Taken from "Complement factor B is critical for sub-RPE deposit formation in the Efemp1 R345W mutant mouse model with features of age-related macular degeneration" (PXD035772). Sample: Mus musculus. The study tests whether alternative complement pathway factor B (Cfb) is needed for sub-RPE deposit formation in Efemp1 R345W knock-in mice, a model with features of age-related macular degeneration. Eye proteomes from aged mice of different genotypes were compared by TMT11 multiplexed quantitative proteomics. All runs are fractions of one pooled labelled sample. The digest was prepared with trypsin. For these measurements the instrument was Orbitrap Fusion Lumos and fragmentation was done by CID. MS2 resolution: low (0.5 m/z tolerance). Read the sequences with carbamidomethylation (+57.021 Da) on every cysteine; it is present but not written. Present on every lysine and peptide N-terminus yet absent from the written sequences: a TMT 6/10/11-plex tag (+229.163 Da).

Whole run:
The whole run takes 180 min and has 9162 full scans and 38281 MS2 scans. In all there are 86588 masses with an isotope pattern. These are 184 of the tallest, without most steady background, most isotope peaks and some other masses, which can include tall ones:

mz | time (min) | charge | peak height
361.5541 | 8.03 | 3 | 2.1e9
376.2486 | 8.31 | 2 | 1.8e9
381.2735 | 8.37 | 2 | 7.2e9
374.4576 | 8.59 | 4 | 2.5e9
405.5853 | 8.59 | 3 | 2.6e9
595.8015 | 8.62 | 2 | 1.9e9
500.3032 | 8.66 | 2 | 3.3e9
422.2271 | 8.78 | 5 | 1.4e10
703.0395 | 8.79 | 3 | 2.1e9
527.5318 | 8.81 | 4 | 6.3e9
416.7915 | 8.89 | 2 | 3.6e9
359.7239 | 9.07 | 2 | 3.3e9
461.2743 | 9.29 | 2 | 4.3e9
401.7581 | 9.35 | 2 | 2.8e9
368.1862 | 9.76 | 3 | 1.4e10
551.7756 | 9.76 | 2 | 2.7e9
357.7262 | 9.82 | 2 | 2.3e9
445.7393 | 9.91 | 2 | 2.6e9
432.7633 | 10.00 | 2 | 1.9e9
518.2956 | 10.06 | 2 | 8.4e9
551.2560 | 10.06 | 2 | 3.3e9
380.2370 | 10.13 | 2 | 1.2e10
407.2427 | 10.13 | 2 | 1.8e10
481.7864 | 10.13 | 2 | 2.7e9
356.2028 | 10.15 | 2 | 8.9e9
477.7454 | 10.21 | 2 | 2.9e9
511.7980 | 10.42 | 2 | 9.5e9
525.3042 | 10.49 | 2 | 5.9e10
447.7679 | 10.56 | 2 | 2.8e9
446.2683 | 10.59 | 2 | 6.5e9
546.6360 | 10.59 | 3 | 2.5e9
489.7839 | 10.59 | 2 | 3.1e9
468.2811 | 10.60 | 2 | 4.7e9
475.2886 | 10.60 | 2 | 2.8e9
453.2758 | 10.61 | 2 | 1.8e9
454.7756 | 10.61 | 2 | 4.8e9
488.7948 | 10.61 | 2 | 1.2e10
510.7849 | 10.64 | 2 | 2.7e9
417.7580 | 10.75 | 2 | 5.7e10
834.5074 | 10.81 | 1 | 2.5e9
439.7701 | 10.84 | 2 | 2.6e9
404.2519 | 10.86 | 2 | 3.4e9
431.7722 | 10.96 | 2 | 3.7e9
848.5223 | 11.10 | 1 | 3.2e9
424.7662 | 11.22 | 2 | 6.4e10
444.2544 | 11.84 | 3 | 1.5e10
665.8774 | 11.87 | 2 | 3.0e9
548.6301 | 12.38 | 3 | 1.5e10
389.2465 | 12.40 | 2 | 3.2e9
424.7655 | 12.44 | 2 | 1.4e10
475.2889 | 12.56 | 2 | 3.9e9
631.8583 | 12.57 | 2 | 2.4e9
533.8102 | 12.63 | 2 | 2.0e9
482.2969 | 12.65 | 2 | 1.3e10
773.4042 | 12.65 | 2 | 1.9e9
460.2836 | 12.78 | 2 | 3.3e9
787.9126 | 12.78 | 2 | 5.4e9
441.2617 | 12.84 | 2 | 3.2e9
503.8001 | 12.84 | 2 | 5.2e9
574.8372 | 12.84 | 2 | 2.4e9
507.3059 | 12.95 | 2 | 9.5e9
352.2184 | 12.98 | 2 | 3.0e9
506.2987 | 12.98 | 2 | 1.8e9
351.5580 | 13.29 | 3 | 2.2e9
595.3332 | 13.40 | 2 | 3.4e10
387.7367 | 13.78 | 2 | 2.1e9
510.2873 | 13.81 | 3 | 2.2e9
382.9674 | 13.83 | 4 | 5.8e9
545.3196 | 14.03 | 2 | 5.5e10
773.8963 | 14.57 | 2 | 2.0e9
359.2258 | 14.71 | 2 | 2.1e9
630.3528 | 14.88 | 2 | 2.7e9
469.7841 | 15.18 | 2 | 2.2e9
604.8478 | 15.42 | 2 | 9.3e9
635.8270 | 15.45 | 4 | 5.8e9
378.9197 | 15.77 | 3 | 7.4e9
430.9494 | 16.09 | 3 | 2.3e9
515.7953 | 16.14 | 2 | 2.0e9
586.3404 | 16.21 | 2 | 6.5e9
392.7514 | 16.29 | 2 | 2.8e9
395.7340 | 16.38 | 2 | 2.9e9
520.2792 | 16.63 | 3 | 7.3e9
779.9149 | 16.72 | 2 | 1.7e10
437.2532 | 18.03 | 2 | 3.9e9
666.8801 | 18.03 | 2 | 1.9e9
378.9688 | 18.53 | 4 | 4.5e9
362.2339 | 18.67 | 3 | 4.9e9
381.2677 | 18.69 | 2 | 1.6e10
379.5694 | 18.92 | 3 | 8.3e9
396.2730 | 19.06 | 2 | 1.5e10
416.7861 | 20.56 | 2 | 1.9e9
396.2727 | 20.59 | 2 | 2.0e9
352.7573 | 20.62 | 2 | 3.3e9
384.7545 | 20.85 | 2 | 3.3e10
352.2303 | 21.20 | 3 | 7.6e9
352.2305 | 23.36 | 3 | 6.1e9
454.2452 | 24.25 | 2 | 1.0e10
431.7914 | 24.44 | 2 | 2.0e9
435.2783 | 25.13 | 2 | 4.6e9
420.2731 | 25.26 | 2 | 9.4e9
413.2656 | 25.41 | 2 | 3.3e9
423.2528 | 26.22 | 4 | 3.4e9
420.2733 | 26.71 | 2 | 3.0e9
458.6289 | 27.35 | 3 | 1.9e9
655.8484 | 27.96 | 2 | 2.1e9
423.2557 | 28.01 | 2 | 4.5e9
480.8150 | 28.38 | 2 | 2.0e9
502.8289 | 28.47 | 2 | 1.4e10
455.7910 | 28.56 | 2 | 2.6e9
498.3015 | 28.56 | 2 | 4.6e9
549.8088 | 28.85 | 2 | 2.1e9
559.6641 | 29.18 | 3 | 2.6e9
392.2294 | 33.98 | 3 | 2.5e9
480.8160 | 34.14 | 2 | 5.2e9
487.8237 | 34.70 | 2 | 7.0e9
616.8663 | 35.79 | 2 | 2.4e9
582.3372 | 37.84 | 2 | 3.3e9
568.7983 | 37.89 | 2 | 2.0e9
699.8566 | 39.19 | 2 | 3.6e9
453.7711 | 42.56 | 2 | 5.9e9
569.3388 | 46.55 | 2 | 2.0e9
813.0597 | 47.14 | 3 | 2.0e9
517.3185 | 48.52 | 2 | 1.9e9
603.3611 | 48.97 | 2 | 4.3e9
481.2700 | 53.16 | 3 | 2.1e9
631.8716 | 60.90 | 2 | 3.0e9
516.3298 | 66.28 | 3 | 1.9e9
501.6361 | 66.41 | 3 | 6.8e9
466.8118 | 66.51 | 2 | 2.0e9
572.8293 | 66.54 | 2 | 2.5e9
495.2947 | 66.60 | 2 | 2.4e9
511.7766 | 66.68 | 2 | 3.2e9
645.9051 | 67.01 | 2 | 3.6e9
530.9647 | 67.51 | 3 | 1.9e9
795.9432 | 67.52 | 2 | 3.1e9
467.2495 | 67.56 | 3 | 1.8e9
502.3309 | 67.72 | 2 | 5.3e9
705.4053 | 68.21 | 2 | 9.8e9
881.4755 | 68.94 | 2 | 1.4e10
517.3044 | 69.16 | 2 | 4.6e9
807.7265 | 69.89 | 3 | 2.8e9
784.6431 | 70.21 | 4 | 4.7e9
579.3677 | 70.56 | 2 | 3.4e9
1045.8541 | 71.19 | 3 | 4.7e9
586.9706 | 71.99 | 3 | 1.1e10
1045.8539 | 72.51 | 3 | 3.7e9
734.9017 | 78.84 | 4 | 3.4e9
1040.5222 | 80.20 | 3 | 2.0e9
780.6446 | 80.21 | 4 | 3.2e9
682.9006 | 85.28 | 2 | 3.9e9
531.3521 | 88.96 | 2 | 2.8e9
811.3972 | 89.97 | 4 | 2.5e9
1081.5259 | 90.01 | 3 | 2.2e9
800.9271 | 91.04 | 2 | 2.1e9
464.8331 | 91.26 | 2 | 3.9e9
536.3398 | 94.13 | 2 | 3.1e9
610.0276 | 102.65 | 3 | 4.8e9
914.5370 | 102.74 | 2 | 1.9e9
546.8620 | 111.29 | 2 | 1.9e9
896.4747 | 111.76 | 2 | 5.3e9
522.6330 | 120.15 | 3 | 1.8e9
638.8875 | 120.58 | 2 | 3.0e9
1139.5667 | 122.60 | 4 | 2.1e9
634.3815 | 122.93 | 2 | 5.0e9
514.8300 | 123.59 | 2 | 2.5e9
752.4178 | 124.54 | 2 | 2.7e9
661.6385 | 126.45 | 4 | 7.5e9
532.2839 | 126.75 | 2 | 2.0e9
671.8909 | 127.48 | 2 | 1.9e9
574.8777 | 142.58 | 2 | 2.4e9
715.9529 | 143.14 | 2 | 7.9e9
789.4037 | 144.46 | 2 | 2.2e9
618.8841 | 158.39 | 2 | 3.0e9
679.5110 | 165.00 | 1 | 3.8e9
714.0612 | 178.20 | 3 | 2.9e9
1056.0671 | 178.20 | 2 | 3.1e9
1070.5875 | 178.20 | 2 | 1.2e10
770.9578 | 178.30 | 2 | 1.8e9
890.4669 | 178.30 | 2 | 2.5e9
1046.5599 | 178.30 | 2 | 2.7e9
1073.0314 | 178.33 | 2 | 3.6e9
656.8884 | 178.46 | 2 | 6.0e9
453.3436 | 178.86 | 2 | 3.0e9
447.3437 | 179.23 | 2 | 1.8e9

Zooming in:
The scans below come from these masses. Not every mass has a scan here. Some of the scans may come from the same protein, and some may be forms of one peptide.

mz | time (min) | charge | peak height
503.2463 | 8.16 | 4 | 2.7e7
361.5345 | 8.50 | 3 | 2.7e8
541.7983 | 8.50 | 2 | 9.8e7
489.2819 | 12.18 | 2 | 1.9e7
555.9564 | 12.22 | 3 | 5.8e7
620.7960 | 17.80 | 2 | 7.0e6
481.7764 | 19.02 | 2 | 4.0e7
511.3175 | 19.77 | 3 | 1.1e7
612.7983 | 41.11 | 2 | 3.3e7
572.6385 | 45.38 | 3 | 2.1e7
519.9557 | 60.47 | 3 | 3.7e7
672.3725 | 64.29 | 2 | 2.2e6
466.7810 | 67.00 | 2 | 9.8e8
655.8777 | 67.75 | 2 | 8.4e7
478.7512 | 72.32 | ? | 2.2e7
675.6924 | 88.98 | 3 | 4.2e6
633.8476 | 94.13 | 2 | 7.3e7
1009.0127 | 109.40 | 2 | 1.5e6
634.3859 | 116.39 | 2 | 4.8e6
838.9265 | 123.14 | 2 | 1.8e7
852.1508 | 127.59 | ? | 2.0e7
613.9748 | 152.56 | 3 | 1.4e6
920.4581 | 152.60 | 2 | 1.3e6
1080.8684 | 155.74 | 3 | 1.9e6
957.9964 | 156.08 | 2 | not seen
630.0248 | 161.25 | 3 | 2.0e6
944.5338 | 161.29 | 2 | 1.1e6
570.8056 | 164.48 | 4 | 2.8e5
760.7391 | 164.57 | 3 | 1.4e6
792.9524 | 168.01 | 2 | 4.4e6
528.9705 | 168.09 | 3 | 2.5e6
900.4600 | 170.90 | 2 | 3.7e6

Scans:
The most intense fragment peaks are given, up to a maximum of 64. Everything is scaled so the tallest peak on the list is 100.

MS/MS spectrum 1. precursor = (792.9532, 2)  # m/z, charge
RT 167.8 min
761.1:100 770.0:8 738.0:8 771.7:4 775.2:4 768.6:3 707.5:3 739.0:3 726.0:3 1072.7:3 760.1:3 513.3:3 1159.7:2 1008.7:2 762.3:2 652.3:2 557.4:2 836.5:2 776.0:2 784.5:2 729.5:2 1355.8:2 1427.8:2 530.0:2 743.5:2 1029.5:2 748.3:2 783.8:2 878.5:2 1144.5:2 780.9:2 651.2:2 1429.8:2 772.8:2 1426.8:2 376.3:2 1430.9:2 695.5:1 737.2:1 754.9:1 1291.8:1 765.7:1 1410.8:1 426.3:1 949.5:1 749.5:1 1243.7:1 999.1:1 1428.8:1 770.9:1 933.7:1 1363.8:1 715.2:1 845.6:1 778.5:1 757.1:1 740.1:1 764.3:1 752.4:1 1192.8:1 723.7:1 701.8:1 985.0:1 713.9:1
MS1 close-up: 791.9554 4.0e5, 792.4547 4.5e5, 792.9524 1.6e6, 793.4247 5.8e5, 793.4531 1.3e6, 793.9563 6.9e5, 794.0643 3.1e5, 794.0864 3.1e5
Sequence: YGSDIIPFSK
Estimated confidence: 0.90
Protein: X-ray repair cross-complementing protein 5 (Xrcc5, P27641)
Fragment matches:
707.5,y4
652.3,b4

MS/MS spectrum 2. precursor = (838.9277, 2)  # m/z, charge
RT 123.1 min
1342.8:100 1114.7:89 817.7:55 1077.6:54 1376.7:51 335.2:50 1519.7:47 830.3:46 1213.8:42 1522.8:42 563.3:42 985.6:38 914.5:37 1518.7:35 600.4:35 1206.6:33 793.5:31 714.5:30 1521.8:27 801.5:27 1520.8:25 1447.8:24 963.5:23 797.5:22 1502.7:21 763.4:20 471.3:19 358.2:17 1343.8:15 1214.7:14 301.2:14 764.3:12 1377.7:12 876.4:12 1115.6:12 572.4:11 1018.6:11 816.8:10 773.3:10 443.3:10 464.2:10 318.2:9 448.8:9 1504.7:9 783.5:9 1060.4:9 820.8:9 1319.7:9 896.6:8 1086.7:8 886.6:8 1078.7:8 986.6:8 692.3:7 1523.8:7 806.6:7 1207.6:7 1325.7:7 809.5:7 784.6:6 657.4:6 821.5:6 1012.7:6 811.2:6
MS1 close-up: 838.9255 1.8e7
Sequence: AGLENSLAEVECR
Estimated confidence: 0.99
Protein: Keratin, type I cytoskeletal 15 (Krt15, Q61414) (or a close relative)
Fragment matches:
335.2,y2
464.2,y3
563.3,y4
692.3,y5
763.4,y6
876.4,y7
963.5,y8
1077.6,y9
1206.6,y10
1319.7,y11
1376.7,y12
301.2,b1
358.2,b2
471.3,b3
600.4,b4
714.5,b5
801.5,b6
914.5,b7
985.6,b8
1114.7,b9
1213.8,b10
1342.8,b11
1502.7,b12
318.2,y2-NH3
783.5,b6-H2O
896.6,b7-H2O
1325.7,b11-NH3
443.3,a3
572.4,a4
886.6,a7
1086.7,a9
830.3,precursor-H2O^2+
764.3,y6 iso1
986.6,b8 iso1
1078.7,y9 iso1
1115.6,b9 iso1
1207.6,y10 iso1
1214.7,b10 iso1
1343.8,b11 iso1
1377.7,y12 iso1

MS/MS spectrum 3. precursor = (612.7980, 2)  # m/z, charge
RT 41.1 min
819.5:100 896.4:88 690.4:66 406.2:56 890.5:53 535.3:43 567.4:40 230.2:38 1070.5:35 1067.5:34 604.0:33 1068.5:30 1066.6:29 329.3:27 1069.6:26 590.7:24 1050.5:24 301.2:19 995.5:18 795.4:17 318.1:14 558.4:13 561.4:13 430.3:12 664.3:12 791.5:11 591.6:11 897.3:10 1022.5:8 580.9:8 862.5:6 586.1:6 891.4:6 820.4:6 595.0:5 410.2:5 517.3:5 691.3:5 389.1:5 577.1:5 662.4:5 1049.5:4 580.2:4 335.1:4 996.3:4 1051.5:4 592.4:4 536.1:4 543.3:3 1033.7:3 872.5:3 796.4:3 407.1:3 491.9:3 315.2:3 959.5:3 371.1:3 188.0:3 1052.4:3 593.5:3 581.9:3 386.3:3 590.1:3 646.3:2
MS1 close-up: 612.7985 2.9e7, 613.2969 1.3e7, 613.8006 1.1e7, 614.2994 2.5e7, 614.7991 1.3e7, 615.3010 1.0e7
Sequence: VTMEEACR
Estimated confidence: 0.99
Protein: Choline-phosphate cytidylyltransferase A (Pcyt1a, P49586)
Fragment matches:
335.1,y2
406.2,y3
535.3,y4
664.3,y5
795.4,y6
896.4,y7
329.3,b1
430.3,b2
561.4,b3
690.4,b4
819.5,b5
890.5,b6
1050.5,b7
318.1,y2-NH3
517.3,y4-H2O
646.3,y5-H2O
543.3,b3-H2O
872.5,b6-H2O
301.2,a1
662.4,a4
862.5,a6
1022.5,a7
604.0,precursor-H2O^2+
407.1,y3 iso1
536.1,y4 iso1
691.3,b4 iso1
796.4,y6 iso1
820.4,b5 iso1
891.4,b6 iso1
897.3,y7 iso1
1051.5,b7 iso1

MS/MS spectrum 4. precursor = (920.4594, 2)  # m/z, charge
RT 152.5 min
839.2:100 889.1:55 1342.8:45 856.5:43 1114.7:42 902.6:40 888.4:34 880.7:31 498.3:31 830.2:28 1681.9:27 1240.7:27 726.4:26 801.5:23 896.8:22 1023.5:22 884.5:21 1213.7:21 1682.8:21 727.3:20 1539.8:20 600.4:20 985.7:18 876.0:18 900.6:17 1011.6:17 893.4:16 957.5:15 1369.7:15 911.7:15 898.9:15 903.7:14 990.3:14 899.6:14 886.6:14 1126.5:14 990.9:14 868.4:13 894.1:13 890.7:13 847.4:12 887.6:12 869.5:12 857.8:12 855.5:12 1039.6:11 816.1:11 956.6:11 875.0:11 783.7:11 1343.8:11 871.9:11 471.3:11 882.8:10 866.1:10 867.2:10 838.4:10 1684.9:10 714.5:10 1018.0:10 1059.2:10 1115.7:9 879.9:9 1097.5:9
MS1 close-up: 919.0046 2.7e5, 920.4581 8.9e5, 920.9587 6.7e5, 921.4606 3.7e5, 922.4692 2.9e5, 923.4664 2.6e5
Compared with scan 2, this peptide measures about 163.06 Da heavier. Recurring here: that scan's b3, b4, b5, b6, b8, b9, b10 and b11. Moved by the same mass: that scan's y2 to 498.3 (y3 here), y4 to 726.4 (y5 here), y5 to 855.5 (y6 here), y7 to 1039.6 (y8 here), y8 to 1126.5 (y9 here).
Sequence: AGLENSLAEVECRY
Estimated confidence: 0.99
Protein: Keratin, type I cytoskeletal 15 (Krt15, Q61414) (or a close relative)
Fragment matches:
498.3,y3
726.4,y5
855.5,y6
1039.6,y8
1126.5,y9
1240.7,y10
1369.7,y11
1539.8,y13
471.3,b3
600.4,b4
714.5,b5
801.5,b6
985.7,b8
1114.7,b9
1213.7,b10
1342.8,b11
838.4,y6-NH3
886.6,a7
911.7,precursor-H2O^2+
1115.7,b9 iso1
1343.8,b11 iso1

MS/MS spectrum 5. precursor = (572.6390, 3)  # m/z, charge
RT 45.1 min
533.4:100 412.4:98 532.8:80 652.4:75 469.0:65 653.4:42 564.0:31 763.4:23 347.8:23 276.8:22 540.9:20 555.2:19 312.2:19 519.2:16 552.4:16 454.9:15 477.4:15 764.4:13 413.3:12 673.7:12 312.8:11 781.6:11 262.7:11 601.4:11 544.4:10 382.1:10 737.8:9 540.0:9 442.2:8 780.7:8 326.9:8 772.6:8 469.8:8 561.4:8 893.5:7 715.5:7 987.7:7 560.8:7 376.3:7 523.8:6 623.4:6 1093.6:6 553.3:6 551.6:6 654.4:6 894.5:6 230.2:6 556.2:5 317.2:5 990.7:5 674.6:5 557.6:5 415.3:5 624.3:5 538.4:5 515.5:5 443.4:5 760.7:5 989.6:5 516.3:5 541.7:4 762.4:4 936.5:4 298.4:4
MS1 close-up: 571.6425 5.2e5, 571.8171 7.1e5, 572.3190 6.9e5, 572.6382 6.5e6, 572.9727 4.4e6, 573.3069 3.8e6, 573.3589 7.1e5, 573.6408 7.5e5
Sequence: GQHAAEIQPLAQSH
Estimated confidence: 0.99
Protein: Myoglobin (Mb, P04247)
Fragment matches:
442.2,y4
555.2,y5
652.4,y6
326.9,y6^2+
893.5,y8
1093.6,y10
715.5,y13^2+
477.4,y13^3+
415.3,b2
552.4,b3
276.8,b3^2+
623.4,b4
312.2,b4^2+
347.8,b5^2+
412.4,b6^2+
936.5,b7
469.0,b7^2+
532.8,b8^2+
673.7,b11^2+
737.8,b12^2+
762.4,y7-H2O
763.4,y7-NH3
780.7,y7 or b13^2+
553.3,b3 iso1
556.2,y5 iso1
653.4,y6 iso1
764.4,y7-NH3 iso1

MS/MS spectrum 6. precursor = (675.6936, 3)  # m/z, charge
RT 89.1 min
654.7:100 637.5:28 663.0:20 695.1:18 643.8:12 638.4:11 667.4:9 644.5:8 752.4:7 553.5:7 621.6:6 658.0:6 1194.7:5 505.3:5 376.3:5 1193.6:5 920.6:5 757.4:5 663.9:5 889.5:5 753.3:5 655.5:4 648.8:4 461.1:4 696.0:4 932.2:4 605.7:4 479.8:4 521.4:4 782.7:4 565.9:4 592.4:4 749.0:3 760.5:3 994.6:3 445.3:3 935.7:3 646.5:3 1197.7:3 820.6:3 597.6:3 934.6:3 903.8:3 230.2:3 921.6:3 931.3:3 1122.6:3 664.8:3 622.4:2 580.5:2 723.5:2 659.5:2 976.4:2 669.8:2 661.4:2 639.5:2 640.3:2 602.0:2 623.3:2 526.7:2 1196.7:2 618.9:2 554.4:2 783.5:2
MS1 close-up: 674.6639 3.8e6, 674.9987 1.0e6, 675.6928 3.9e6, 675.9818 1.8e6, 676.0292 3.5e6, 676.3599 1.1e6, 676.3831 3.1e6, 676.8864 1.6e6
Sequence: RCPTLTM(+15.99)PAN(+0.98)GGFK
Estimated confidence: 0.80
Competing matches: RCP(+15.99)TLTMPAN(+0.98)GGFK (confidence 0.15)
Same sequence; the site is what is uncertain.
Protein: Sushi-repeat-containing protein SRPX (Srpx, Q9R0M3)
Fragment matches (best match):
376.3,y1
580.5,y3
637.5,y4
920.6,y7
820.6,y13^2+
479.8,b6^2+
553.5,b7^2+
602.0,b8^2+
695.1,b10^2+
723.5,b11^2+
505.3,y2-H2O
638.4,y4 iso1
921.6,y7 iso1

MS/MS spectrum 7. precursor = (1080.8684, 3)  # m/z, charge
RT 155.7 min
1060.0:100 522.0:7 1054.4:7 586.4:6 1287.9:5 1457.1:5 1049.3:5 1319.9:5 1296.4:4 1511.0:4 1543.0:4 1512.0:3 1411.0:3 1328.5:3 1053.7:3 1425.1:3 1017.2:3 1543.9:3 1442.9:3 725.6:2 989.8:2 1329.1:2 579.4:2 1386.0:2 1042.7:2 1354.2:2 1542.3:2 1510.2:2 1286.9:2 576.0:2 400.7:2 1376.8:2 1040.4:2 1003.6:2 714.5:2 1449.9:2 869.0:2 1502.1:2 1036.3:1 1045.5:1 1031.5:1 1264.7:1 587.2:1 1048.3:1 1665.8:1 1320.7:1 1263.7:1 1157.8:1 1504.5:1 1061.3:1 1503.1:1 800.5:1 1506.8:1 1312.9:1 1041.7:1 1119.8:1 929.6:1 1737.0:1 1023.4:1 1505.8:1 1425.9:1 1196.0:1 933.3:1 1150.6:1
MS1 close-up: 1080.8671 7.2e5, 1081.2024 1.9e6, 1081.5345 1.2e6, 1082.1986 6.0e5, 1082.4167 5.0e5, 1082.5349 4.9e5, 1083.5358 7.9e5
Sequence: QLDQCEM(+15.99)ILQASEYEDLENKPGR
Estimated confidence: 0.99
Protein: 5'-deoxynucleotidase HDDC2 (Hddc2, Q3SXD3)
Fragment matches:
522.0,y7^2+
725.6,y10^2+
989.8,y15^2+
1328.5,y20^2+
586.4,b3
1457.1,b20^2+
587.2,b3 iso1

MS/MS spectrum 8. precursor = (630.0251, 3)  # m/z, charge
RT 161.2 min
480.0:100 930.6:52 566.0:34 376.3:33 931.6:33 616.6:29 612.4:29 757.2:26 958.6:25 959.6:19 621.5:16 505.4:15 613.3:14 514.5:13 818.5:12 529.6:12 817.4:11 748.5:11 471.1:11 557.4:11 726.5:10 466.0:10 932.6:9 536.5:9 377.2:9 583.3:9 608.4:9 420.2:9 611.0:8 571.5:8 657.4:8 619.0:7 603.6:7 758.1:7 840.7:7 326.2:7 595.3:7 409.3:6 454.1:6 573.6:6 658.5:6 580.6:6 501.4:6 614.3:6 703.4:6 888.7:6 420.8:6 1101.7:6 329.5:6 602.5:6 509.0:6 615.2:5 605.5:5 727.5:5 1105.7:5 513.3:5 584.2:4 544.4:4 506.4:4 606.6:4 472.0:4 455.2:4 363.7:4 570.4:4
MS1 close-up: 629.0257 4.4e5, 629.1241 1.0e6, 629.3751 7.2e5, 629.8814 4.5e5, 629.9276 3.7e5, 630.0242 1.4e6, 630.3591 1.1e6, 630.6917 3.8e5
Sequence: VQSLCIPLDQEK
Estimated confidence: 0.99
Protein: Plasmalemma vesicle-associated protein (Plvap, Q91VC4)
Fragment matches:
376.3,y1
505.4,y2
748.5,y4
958.6,y6
480.0,y6^2+
536.5,y7^2+
616.6,y8^2+
544.4,b3
657.4,b4
817.4,b5
930.6,b6
466.0,b6^2+
514.5,b7^2+
757.2,b11^2+
377.2,y1 iso1
506.4,y2 iso1
931.6,b6 iso1
959.6,y6 iso1

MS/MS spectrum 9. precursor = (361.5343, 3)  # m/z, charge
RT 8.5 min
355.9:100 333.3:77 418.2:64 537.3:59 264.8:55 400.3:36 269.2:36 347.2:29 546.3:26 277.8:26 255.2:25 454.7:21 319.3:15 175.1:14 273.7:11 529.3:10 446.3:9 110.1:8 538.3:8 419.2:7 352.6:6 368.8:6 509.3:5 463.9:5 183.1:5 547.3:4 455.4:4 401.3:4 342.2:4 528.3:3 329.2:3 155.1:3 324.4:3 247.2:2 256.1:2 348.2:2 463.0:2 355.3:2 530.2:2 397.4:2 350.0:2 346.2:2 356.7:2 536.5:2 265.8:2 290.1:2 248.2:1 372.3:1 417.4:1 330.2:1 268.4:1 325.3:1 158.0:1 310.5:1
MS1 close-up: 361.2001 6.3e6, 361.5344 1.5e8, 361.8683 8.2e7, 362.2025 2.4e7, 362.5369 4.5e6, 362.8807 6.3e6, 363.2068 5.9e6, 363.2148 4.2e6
Sequence: VAHQAGDR
Estimated confidence: 0.99
Protein: Major vault protein (Mvp, Q9EQK5)
Fragment matches:
175.1,y1
347.2,y3
418.2,y4
546.3,y5
273.7,y5^2+
342.2,y6^2+
400.3,b2
537.3,b3
269.2,b3^2+
333.3,b4^2+
397.4,b6^2+
454.7,b7^2+
528.3,y5-H2O
529.3,y5-NH3
509.3,a3
355.9,precursor-H2O^3+
110.1,Imm-H
401.3,b2 iso1
419.2,y4 iso1
530.2,y5-NH3 iso1
538.3,b3 iso1
547.3,y5 iso1

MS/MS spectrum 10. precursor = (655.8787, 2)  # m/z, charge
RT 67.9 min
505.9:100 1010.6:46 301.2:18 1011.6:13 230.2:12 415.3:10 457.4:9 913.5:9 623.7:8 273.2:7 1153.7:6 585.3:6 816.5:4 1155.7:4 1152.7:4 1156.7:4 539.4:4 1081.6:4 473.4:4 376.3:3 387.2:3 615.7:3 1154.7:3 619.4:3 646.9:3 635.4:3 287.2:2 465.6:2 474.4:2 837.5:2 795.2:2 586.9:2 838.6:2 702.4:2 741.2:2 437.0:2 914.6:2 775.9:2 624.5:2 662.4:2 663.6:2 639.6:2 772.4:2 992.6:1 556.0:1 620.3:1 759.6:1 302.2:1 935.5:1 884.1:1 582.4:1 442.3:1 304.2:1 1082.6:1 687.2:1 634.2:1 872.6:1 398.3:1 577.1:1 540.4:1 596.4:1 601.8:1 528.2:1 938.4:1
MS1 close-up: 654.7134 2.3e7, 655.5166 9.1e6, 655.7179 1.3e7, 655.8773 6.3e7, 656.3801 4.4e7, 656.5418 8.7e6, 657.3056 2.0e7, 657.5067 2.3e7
Sequence: APPGGYYK
Estimated confidence: 0.99
Protein: Sushi-repeat-containing protein SRPX (Srpx, Q9R0M3)
Fragment matches:
376.3,y1
539.4,y2
816.5,y5
913.5,y6
457.4,y6^2+
1010.6,y7
505.9,y7^2+
301.2,b1
273.2,a1
646.9,precursor-H2O^2+
540.4,y2 iso1
914.6,y6 iso1
1011.6,y7 iso1

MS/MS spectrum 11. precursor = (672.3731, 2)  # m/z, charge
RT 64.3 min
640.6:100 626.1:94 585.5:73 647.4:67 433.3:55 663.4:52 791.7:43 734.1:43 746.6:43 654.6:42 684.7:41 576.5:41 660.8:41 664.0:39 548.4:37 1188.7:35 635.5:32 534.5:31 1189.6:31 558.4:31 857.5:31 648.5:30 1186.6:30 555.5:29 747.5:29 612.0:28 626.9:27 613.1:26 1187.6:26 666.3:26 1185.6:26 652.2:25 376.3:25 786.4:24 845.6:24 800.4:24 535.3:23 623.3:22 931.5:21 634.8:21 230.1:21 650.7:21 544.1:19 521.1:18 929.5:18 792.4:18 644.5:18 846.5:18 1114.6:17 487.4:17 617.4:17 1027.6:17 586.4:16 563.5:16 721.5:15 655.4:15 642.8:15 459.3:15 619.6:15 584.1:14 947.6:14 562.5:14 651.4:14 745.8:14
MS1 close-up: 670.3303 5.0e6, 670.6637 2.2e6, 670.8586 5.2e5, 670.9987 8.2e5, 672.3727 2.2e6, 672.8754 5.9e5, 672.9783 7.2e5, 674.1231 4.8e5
Sequence: SGLAYCSK
Estimated confidence: 0.90
Protein: Leupaxin (Lpxn, Q99N69)
Fragment matches:
376.3,y1
623.3,y3
786.4,y4
857.5,y5
1027.6,y7
487.4,b3
558.4,b4
721.5,b5
459.3,a3
663.4,precursor-H2O^2+

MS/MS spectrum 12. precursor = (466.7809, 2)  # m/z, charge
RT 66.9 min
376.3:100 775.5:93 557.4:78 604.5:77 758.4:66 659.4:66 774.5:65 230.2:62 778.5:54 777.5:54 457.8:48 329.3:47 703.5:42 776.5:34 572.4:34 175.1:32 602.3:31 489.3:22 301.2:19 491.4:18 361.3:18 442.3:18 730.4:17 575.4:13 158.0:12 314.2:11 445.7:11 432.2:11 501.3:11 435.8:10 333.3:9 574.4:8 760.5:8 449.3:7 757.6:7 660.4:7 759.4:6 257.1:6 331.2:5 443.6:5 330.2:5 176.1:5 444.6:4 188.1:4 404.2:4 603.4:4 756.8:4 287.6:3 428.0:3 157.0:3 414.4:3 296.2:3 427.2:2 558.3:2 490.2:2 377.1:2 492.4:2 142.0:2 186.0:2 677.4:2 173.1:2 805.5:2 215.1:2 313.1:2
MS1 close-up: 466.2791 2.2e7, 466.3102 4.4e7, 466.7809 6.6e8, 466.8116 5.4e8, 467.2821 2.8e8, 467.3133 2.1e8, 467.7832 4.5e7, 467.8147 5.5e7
Sequence: MAGIGVR
Estimated confidence: 0.99
Protein: Keratin, type I cytoskeletal 15 (Krt15, Q61414) (or a close relative)
Fragment matches:
175.1,y1
331.2,y3
501.3,y5
572.4,y6
361.3,b1
432.2,b2
489.3,b3
602.3,b4
659.4,b5
758.4,b6
158.0,y1-NH3
257.1,y2-NH3
314.2,y3-NH3
427.2,y4-NH3
333.3,a1
404.2,a2
574.4,a4
457.8,precursor-H2O^2+
490.2,b3 iso1
603.4,b4 iso1
660.4,b5 iso1
759.4,b6 iso1

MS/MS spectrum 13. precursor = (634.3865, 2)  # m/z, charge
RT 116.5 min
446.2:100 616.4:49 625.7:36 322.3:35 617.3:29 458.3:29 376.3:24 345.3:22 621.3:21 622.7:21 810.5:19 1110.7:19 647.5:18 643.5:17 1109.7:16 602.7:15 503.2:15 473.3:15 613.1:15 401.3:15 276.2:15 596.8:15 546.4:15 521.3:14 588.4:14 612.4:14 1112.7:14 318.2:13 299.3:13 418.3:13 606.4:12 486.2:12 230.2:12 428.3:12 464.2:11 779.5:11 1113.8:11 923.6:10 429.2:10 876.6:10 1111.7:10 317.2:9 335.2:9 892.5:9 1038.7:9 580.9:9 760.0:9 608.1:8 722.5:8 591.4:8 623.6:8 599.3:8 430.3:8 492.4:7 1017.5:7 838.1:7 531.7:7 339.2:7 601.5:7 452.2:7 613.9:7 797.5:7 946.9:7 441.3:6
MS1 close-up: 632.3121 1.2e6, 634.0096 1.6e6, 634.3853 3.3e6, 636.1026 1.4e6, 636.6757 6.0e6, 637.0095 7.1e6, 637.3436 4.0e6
Sequence: DLYTGLK
Estimated confidence: 0.50
Competing matches: DLYTGIK (confidence 0.50)
Leucine and isoleucine cannot be told apart here.
Protein: Dual serine/threonine and tyrosine protein kinase (Dstyk, Q6XUX1) (or a close relative)
Fragment matches (best match):
376.3,y1
546.4,y3
647.5,y4
810.5,y5
923.6,y6
345.3,b1
458.3,b2
621.3,b3
722.5,b4
779.5,b5
892.5,b6
441.3,b2-NH3
317.2,a1
625.7,precursor-H2O^2+

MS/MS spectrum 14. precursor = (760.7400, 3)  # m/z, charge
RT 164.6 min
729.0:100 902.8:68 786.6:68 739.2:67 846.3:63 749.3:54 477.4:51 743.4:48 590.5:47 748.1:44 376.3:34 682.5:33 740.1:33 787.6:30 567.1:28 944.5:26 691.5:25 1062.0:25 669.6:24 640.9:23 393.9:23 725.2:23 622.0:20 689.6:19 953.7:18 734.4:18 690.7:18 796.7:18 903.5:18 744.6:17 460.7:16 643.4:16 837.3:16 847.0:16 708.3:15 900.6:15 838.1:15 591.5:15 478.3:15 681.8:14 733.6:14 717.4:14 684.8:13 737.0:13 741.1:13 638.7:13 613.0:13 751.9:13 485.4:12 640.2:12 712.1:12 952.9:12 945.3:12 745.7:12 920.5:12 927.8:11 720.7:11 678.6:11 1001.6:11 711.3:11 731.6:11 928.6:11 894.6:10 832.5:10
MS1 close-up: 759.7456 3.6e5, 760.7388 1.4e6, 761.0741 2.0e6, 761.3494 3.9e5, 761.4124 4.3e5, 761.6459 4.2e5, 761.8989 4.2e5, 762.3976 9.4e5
Sequence: HFEPNDYFTNPVLTK
Estimated confidence: 0.99
Protein: Nucleosome assembly protein 1-like 4 (Nap1l4, Q78ZA7)
Fragment matches:
376.3,y1
477.4,y2
590.5,y3
689.6,y4
786.6,y5
900.6,y6
1001.6,y7
643.4,b3
485.4,b6^2+
567.1,b7^2+
748.1,b10^2+
796.7,b11^2+
846.3,b12^2+
902.8,b13^2+
952.9,b14^2+
478.3,y2 iso1
591.5,y3 iso1
787.6,y5 iso1

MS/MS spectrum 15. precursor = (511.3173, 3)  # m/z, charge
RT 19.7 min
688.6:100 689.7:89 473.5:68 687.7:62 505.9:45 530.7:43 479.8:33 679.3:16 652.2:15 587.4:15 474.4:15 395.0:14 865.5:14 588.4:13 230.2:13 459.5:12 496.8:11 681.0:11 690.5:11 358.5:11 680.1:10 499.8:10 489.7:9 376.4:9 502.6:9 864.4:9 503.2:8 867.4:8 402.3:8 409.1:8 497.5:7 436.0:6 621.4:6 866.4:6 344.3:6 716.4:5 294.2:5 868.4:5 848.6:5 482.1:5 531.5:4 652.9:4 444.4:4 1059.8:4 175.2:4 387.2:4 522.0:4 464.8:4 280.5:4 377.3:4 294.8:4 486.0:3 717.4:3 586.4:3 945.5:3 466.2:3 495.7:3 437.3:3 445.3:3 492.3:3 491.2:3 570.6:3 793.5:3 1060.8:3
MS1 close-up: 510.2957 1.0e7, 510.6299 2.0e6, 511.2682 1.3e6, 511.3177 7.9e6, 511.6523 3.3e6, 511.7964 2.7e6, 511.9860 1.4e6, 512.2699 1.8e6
Sequence: KQTENPK
Estimated confidence: 0.98
Protein: Dystrophin (Dmd, P11531)
Fragment matches:
376.4,y1
716.4,y4
1059.8,b5
530.7,b5^2+
687.7,a2
358.5,b2^2+ or y1-H2O
587.4,y3 or b1
717.4,y4 iso1
1060.8,b5 iso1

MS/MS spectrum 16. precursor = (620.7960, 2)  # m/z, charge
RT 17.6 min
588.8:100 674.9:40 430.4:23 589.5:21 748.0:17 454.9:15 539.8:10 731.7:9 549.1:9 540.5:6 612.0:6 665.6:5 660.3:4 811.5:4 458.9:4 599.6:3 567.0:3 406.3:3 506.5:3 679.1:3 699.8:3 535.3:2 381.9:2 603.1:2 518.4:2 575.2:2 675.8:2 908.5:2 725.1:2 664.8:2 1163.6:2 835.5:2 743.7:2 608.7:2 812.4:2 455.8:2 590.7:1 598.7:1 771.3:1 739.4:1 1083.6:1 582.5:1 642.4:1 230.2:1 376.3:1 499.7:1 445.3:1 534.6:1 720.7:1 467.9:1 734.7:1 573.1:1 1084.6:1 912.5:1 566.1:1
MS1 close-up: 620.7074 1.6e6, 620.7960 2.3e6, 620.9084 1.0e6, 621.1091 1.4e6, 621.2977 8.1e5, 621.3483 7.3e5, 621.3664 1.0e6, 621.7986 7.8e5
Against scan 3, this peptide measures about 16.00 Da heavier. Shared peaks include that scan's b2, y3 and y4. Moved by the same mass: scan 3's y6 to 811.5.
Sequence: VTM(+15.99)EEACR
Estimated confidence: 0.90
Protein: Choline-phosphate cytidylyltransferase A (Pcyt1a, P49586)
Fragment matches:
406.3,y3
535.3,y4
811.5,y6
430.4,b2
612.0,precursor-H2O^2+
812.4,y6 iso1

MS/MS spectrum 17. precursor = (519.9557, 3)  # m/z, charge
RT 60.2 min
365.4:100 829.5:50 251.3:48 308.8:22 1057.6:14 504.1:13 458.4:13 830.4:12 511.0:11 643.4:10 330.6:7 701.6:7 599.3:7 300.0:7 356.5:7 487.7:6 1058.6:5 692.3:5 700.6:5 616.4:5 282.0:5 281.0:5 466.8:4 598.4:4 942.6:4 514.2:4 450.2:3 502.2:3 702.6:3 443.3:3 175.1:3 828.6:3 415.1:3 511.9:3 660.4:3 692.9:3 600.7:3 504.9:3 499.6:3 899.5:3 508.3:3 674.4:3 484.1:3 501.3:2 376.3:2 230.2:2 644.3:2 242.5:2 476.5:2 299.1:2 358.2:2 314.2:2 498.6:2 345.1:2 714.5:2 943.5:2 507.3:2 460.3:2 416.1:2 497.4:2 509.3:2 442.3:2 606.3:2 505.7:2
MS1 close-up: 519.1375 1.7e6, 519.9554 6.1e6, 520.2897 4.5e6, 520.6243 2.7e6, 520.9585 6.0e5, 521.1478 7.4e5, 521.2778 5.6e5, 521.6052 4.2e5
Sequence: QGVEADIN(+0.98)GLRR
Estimated confidence: 0.99
Protein: Keratin, type I cytoskeletal 15 (Krt15, Q61414) (or a close relative)
Fragment matches:
175.1,y1
501.3,y4
251.3,y4^2+
616.4,y5
308.8,y5^2+
365.4,y6^2+
458.4,y8^2+
358.2,b1
643.4,b4
714.5,b5
829.5,b6
942.6,b7
1057.6,b8
599.3,y5-NH3
644.3,b4 iso1
830.4,b6 iso1
943.5,b7 iso1
1058.6,b8 iso1

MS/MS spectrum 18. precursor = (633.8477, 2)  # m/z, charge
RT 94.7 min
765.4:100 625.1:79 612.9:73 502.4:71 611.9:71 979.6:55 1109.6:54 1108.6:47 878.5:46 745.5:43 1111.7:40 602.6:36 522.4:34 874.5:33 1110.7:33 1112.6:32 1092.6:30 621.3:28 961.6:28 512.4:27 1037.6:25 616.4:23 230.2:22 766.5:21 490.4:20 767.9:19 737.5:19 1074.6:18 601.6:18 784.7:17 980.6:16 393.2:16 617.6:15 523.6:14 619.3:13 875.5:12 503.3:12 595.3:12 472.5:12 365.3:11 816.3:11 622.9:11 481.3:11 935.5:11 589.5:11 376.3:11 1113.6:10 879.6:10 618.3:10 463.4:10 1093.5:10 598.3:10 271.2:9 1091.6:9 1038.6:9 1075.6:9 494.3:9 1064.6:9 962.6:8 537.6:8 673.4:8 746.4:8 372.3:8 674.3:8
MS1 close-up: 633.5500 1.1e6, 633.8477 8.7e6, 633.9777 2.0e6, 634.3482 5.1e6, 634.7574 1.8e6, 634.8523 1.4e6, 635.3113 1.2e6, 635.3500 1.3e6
Sequence: YENELTLR
Estimated confidence: 0.99
Protein: Keratin, type I cytoskeletal 15 (Krt15, Q61414) (or a close relative)
Fragment matches:
502.4,y4
745.5,y6
874.5,y7
393.2,b1
522.4,b2
765.4,b4
878.5,b5
979.6,b6
1092.6,b7
372.3,y3-NH3
618.3,b3-H2O
619.3,b3-NH3
961.6,b6-H2O
1074.6,b7-H2O
365.3,a1
494.3,a2
1064.6,a7
625.1,precursor-H2O^2+
503.3,y4 iso1
746.4,y6 iso1
766.5,b4 iso1
875.5,y7 iso1
879.6,b5 iso1
962.6,b6-H2O iso1
980.6,b6 iso1
1093.5,b7 iso1

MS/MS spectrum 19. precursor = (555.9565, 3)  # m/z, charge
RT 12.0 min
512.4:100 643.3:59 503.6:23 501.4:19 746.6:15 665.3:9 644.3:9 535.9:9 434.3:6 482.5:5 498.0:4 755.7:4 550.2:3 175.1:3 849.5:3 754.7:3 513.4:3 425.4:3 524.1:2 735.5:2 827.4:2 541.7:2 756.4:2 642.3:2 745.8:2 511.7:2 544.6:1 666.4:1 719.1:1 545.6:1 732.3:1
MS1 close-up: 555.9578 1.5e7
Sequence: not identified

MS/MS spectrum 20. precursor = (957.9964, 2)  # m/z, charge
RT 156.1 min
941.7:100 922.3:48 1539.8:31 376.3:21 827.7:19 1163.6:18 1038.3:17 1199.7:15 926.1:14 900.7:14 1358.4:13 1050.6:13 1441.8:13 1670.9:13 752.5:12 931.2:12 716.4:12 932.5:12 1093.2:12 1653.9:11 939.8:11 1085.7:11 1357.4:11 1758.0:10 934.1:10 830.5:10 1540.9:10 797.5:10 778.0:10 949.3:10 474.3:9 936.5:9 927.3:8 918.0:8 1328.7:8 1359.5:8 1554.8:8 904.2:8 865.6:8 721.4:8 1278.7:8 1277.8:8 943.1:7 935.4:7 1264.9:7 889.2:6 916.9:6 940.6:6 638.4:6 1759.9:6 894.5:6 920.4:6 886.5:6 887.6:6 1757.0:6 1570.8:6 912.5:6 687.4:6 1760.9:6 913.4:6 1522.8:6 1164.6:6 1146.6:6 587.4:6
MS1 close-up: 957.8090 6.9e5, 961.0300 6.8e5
Sequence: DELENGYINFDK
Estimated confidence: 0.99
Protein: Ral guanine nucleotide dissociation stimulator-like 2 (Rgl2, Q61193)
Fragment matches:
376.3,y1
638.4,y3
752.5,y4
865.6,y5
1085.7,y7
1199.7,y8
1328.7,y9
1441.8,y10
721.4,y10^2+
1570.8,y11
474.3,b2
587.4,b3
716.4,b4
830.5,b5
1050.6,b7
1163.6,b8
1277.8,b9
1539.8,b11
1146.6,b8-NH3
1522.8,b11-NH3
949.3,precursor-H2O^2+
1164.6,b8 iso1
1540.9,b11 iso1

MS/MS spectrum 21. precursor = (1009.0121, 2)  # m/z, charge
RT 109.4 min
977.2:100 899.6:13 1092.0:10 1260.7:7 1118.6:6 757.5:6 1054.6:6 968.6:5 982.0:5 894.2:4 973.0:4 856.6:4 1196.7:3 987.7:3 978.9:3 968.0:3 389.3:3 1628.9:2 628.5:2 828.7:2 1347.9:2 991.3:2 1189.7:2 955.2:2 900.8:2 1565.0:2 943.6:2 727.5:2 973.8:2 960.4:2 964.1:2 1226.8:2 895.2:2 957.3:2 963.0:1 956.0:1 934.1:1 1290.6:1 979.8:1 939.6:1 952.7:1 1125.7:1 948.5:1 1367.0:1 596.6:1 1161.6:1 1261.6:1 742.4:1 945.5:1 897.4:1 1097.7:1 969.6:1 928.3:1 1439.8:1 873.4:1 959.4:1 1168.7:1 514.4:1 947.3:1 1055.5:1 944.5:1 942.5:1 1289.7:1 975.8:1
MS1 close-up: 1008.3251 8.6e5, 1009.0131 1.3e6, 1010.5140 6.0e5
Sequence: GQVNVEM(+15.99)DAAPGVDLTR
Estimated confidence: 0.99
Protein: Keratin, type I cytoskeletal 15 (Krt15, Q61414) (or a close relative)
Fragment matches:
389.3,y3
757.5,y7
899.6,y9
628.5,b4
856.6,b6
1118.6,b8
1189.7,b9
1260.7,b10
1628.9,b14
900.8,y9 iso1
1261.6,b10 iso1

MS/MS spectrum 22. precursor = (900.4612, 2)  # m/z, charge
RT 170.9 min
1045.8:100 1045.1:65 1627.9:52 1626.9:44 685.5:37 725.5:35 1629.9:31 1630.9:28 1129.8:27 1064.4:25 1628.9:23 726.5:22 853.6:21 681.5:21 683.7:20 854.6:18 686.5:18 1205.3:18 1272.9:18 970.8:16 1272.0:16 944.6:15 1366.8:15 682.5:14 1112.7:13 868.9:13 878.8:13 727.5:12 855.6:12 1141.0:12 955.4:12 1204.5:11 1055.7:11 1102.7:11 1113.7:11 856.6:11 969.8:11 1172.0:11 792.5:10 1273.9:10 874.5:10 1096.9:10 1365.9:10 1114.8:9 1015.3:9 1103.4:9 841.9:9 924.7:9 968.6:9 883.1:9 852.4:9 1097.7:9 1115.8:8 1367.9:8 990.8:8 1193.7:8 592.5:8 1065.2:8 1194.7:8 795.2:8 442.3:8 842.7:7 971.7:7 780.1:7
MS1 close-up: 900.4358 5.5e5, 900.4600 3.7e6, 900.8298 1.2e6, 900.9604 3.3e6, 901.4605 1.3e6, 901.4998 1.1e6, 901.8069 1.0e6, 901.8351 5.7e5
Sequence: not identified

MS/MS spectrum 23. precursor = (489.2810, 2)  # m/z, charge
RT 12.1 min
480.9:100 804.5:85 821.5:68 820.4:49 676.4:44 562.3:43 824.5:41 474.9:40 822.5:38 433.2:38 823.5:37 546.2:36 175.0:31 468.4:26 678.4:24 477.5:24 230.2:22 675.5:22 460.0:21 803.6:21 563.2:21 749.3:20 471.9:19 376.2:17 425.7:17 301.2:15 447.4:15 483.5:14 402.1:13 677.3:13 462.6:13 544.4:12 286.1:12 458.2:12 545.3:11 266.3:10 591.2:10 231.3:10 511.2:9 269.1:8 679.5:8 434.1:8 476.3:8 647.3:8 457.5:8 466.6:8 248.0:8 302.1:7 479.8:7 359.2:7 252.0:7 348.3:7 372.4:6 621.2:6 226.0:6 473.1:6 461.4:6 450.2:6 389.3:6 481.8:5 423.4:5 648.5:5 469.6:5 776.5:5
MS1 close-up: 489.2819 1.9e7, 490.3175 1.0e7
Sequence: ASSSIQR
Estimated confidence: 0.45
Competing matches: ASSSLQR (confidence 0.45)
Leucine and isoleucine cannot be told apart here.
Protein: Myogenic factor 6 (Myf6, P15375) (or a close relative)
Fragment matches (best match):
175.0,y1
301.2,b1
562.3,b4
675.5,b5
803.6,b6
286.1,y2-NH3
544.4,b4-H2O
447.4,a3
647.3,a5
563.2,b4 iso1

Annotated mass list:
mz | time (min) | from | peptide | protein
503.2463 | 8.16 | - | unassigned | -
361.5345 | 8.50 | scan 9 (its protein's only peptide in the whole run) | VAHQAGDR | Mvp (rests on one peptide)
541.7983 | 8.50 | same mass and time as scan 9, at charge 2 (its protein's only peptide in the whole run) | VAHQAGDR | Mvp (rests on one peptide)
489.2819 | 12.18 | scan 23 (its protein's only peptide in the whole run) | ASSSIQR (I or L uncertain) | Myf6 (or a close relative) (rests on one peptide)
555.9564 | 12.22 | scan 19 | unassigned | -
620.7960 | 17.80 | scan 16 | VTM(+15.99)EEACR | Pcyt1a
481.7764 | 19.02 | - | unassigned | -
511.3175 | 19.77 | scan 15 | KQTENPK | Dmd
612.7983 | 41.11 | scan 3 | VTMEEACR | Pcyt1a
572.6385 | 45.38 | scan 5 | GQHAAEIQPLAQSH | Mb
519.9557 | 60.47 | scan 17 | QGVEADIN(+0.98)GLRR | Krt15 (or a close relative)
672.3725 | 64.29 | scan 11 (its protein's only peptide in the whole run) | SGLAYCSK | Lpxn (rests on one peptide)
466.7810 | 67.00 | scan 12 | MAGIGVR | Krt15 (or a close relative)
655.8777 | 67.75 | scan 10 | APPGGYYK | Srpx
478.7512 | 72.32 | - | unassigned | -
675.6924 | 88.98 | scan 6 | RCPTLTM(+15.99)PAN(+0.98)GGFK (site uncertain) | Srpx
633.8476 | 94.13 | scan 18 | YENELTLR | Krt15 (or a close relative)
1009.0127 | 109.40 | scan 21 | GQVNVEM(+15.99)DAAPGVDLTR | Krt15 (or a close relative)
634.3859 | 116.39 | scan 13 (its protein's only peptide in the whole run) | DLYTGLK (I or L uncertain) | Dstyk (or a close relative) (rests on one peptide)
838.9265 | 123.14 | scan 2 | AGLENSLAEVECR | Krt15 (or a close relative)
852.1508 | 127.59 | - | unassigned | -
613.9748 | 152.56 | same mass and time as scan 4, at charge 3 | AGLENSLAEVECRY | Krt15 (or a close relative)
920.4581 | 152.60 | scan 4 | AGLENSLAEVECRY | Krt15 (or a close relative)
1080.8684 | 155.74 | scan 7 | QLDQCEM(+15.99)ILQASEYEDLENKPGR | Hddc2
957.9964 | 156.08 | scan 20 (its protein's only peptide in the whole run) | DELENGYINFDK | Rgl2 (rests on one peptide)
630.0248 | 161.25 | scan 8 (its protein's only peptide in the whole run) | VQSLCIPLDQEK | Plvap (rests on one peptide)
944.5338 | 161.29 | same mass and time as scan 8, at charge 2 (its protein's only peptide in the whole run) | VQSLCIPLDQEK | Plvap (rests on one peptide)
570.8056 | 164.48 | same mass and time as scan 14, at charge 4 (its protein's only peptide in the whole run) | HFEPNDYFTNPVLTK | Nap1l4 (rests on one peptide)
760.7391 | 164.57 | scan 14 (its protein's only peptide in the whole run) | HFEPNDYFTNPVLTK | Nap1l4 (rests on one peptide)
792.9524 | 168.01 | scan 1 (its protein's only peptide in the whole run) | YGSDIIPFSK | Xrcc5 (rests on one peptide)
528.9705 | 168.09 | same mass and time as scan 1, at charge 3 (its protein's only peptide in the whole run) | YGSDIIPFSK | Xrcc5 (rests on one peptide)
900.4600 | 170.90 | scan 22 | unassigned | -

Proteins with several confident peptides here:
- Scans 2, 4, 12, 17, 18 and 21: 6 peptides of Keratin, type I cytoskeletal 15 (Krt15, Q61414). These scans cover residues 188-207, 250-266, 337-350 and 410-416 of its 452 residues. 1 of the peptides could also come from a close relative.
- Scans 6 and 10: 2 peptides of Sushi-repeat-containing protein SRPX (Srpx, Q9R0M3). These scans cover residues 71-78 and 119-132 of its 464 residues.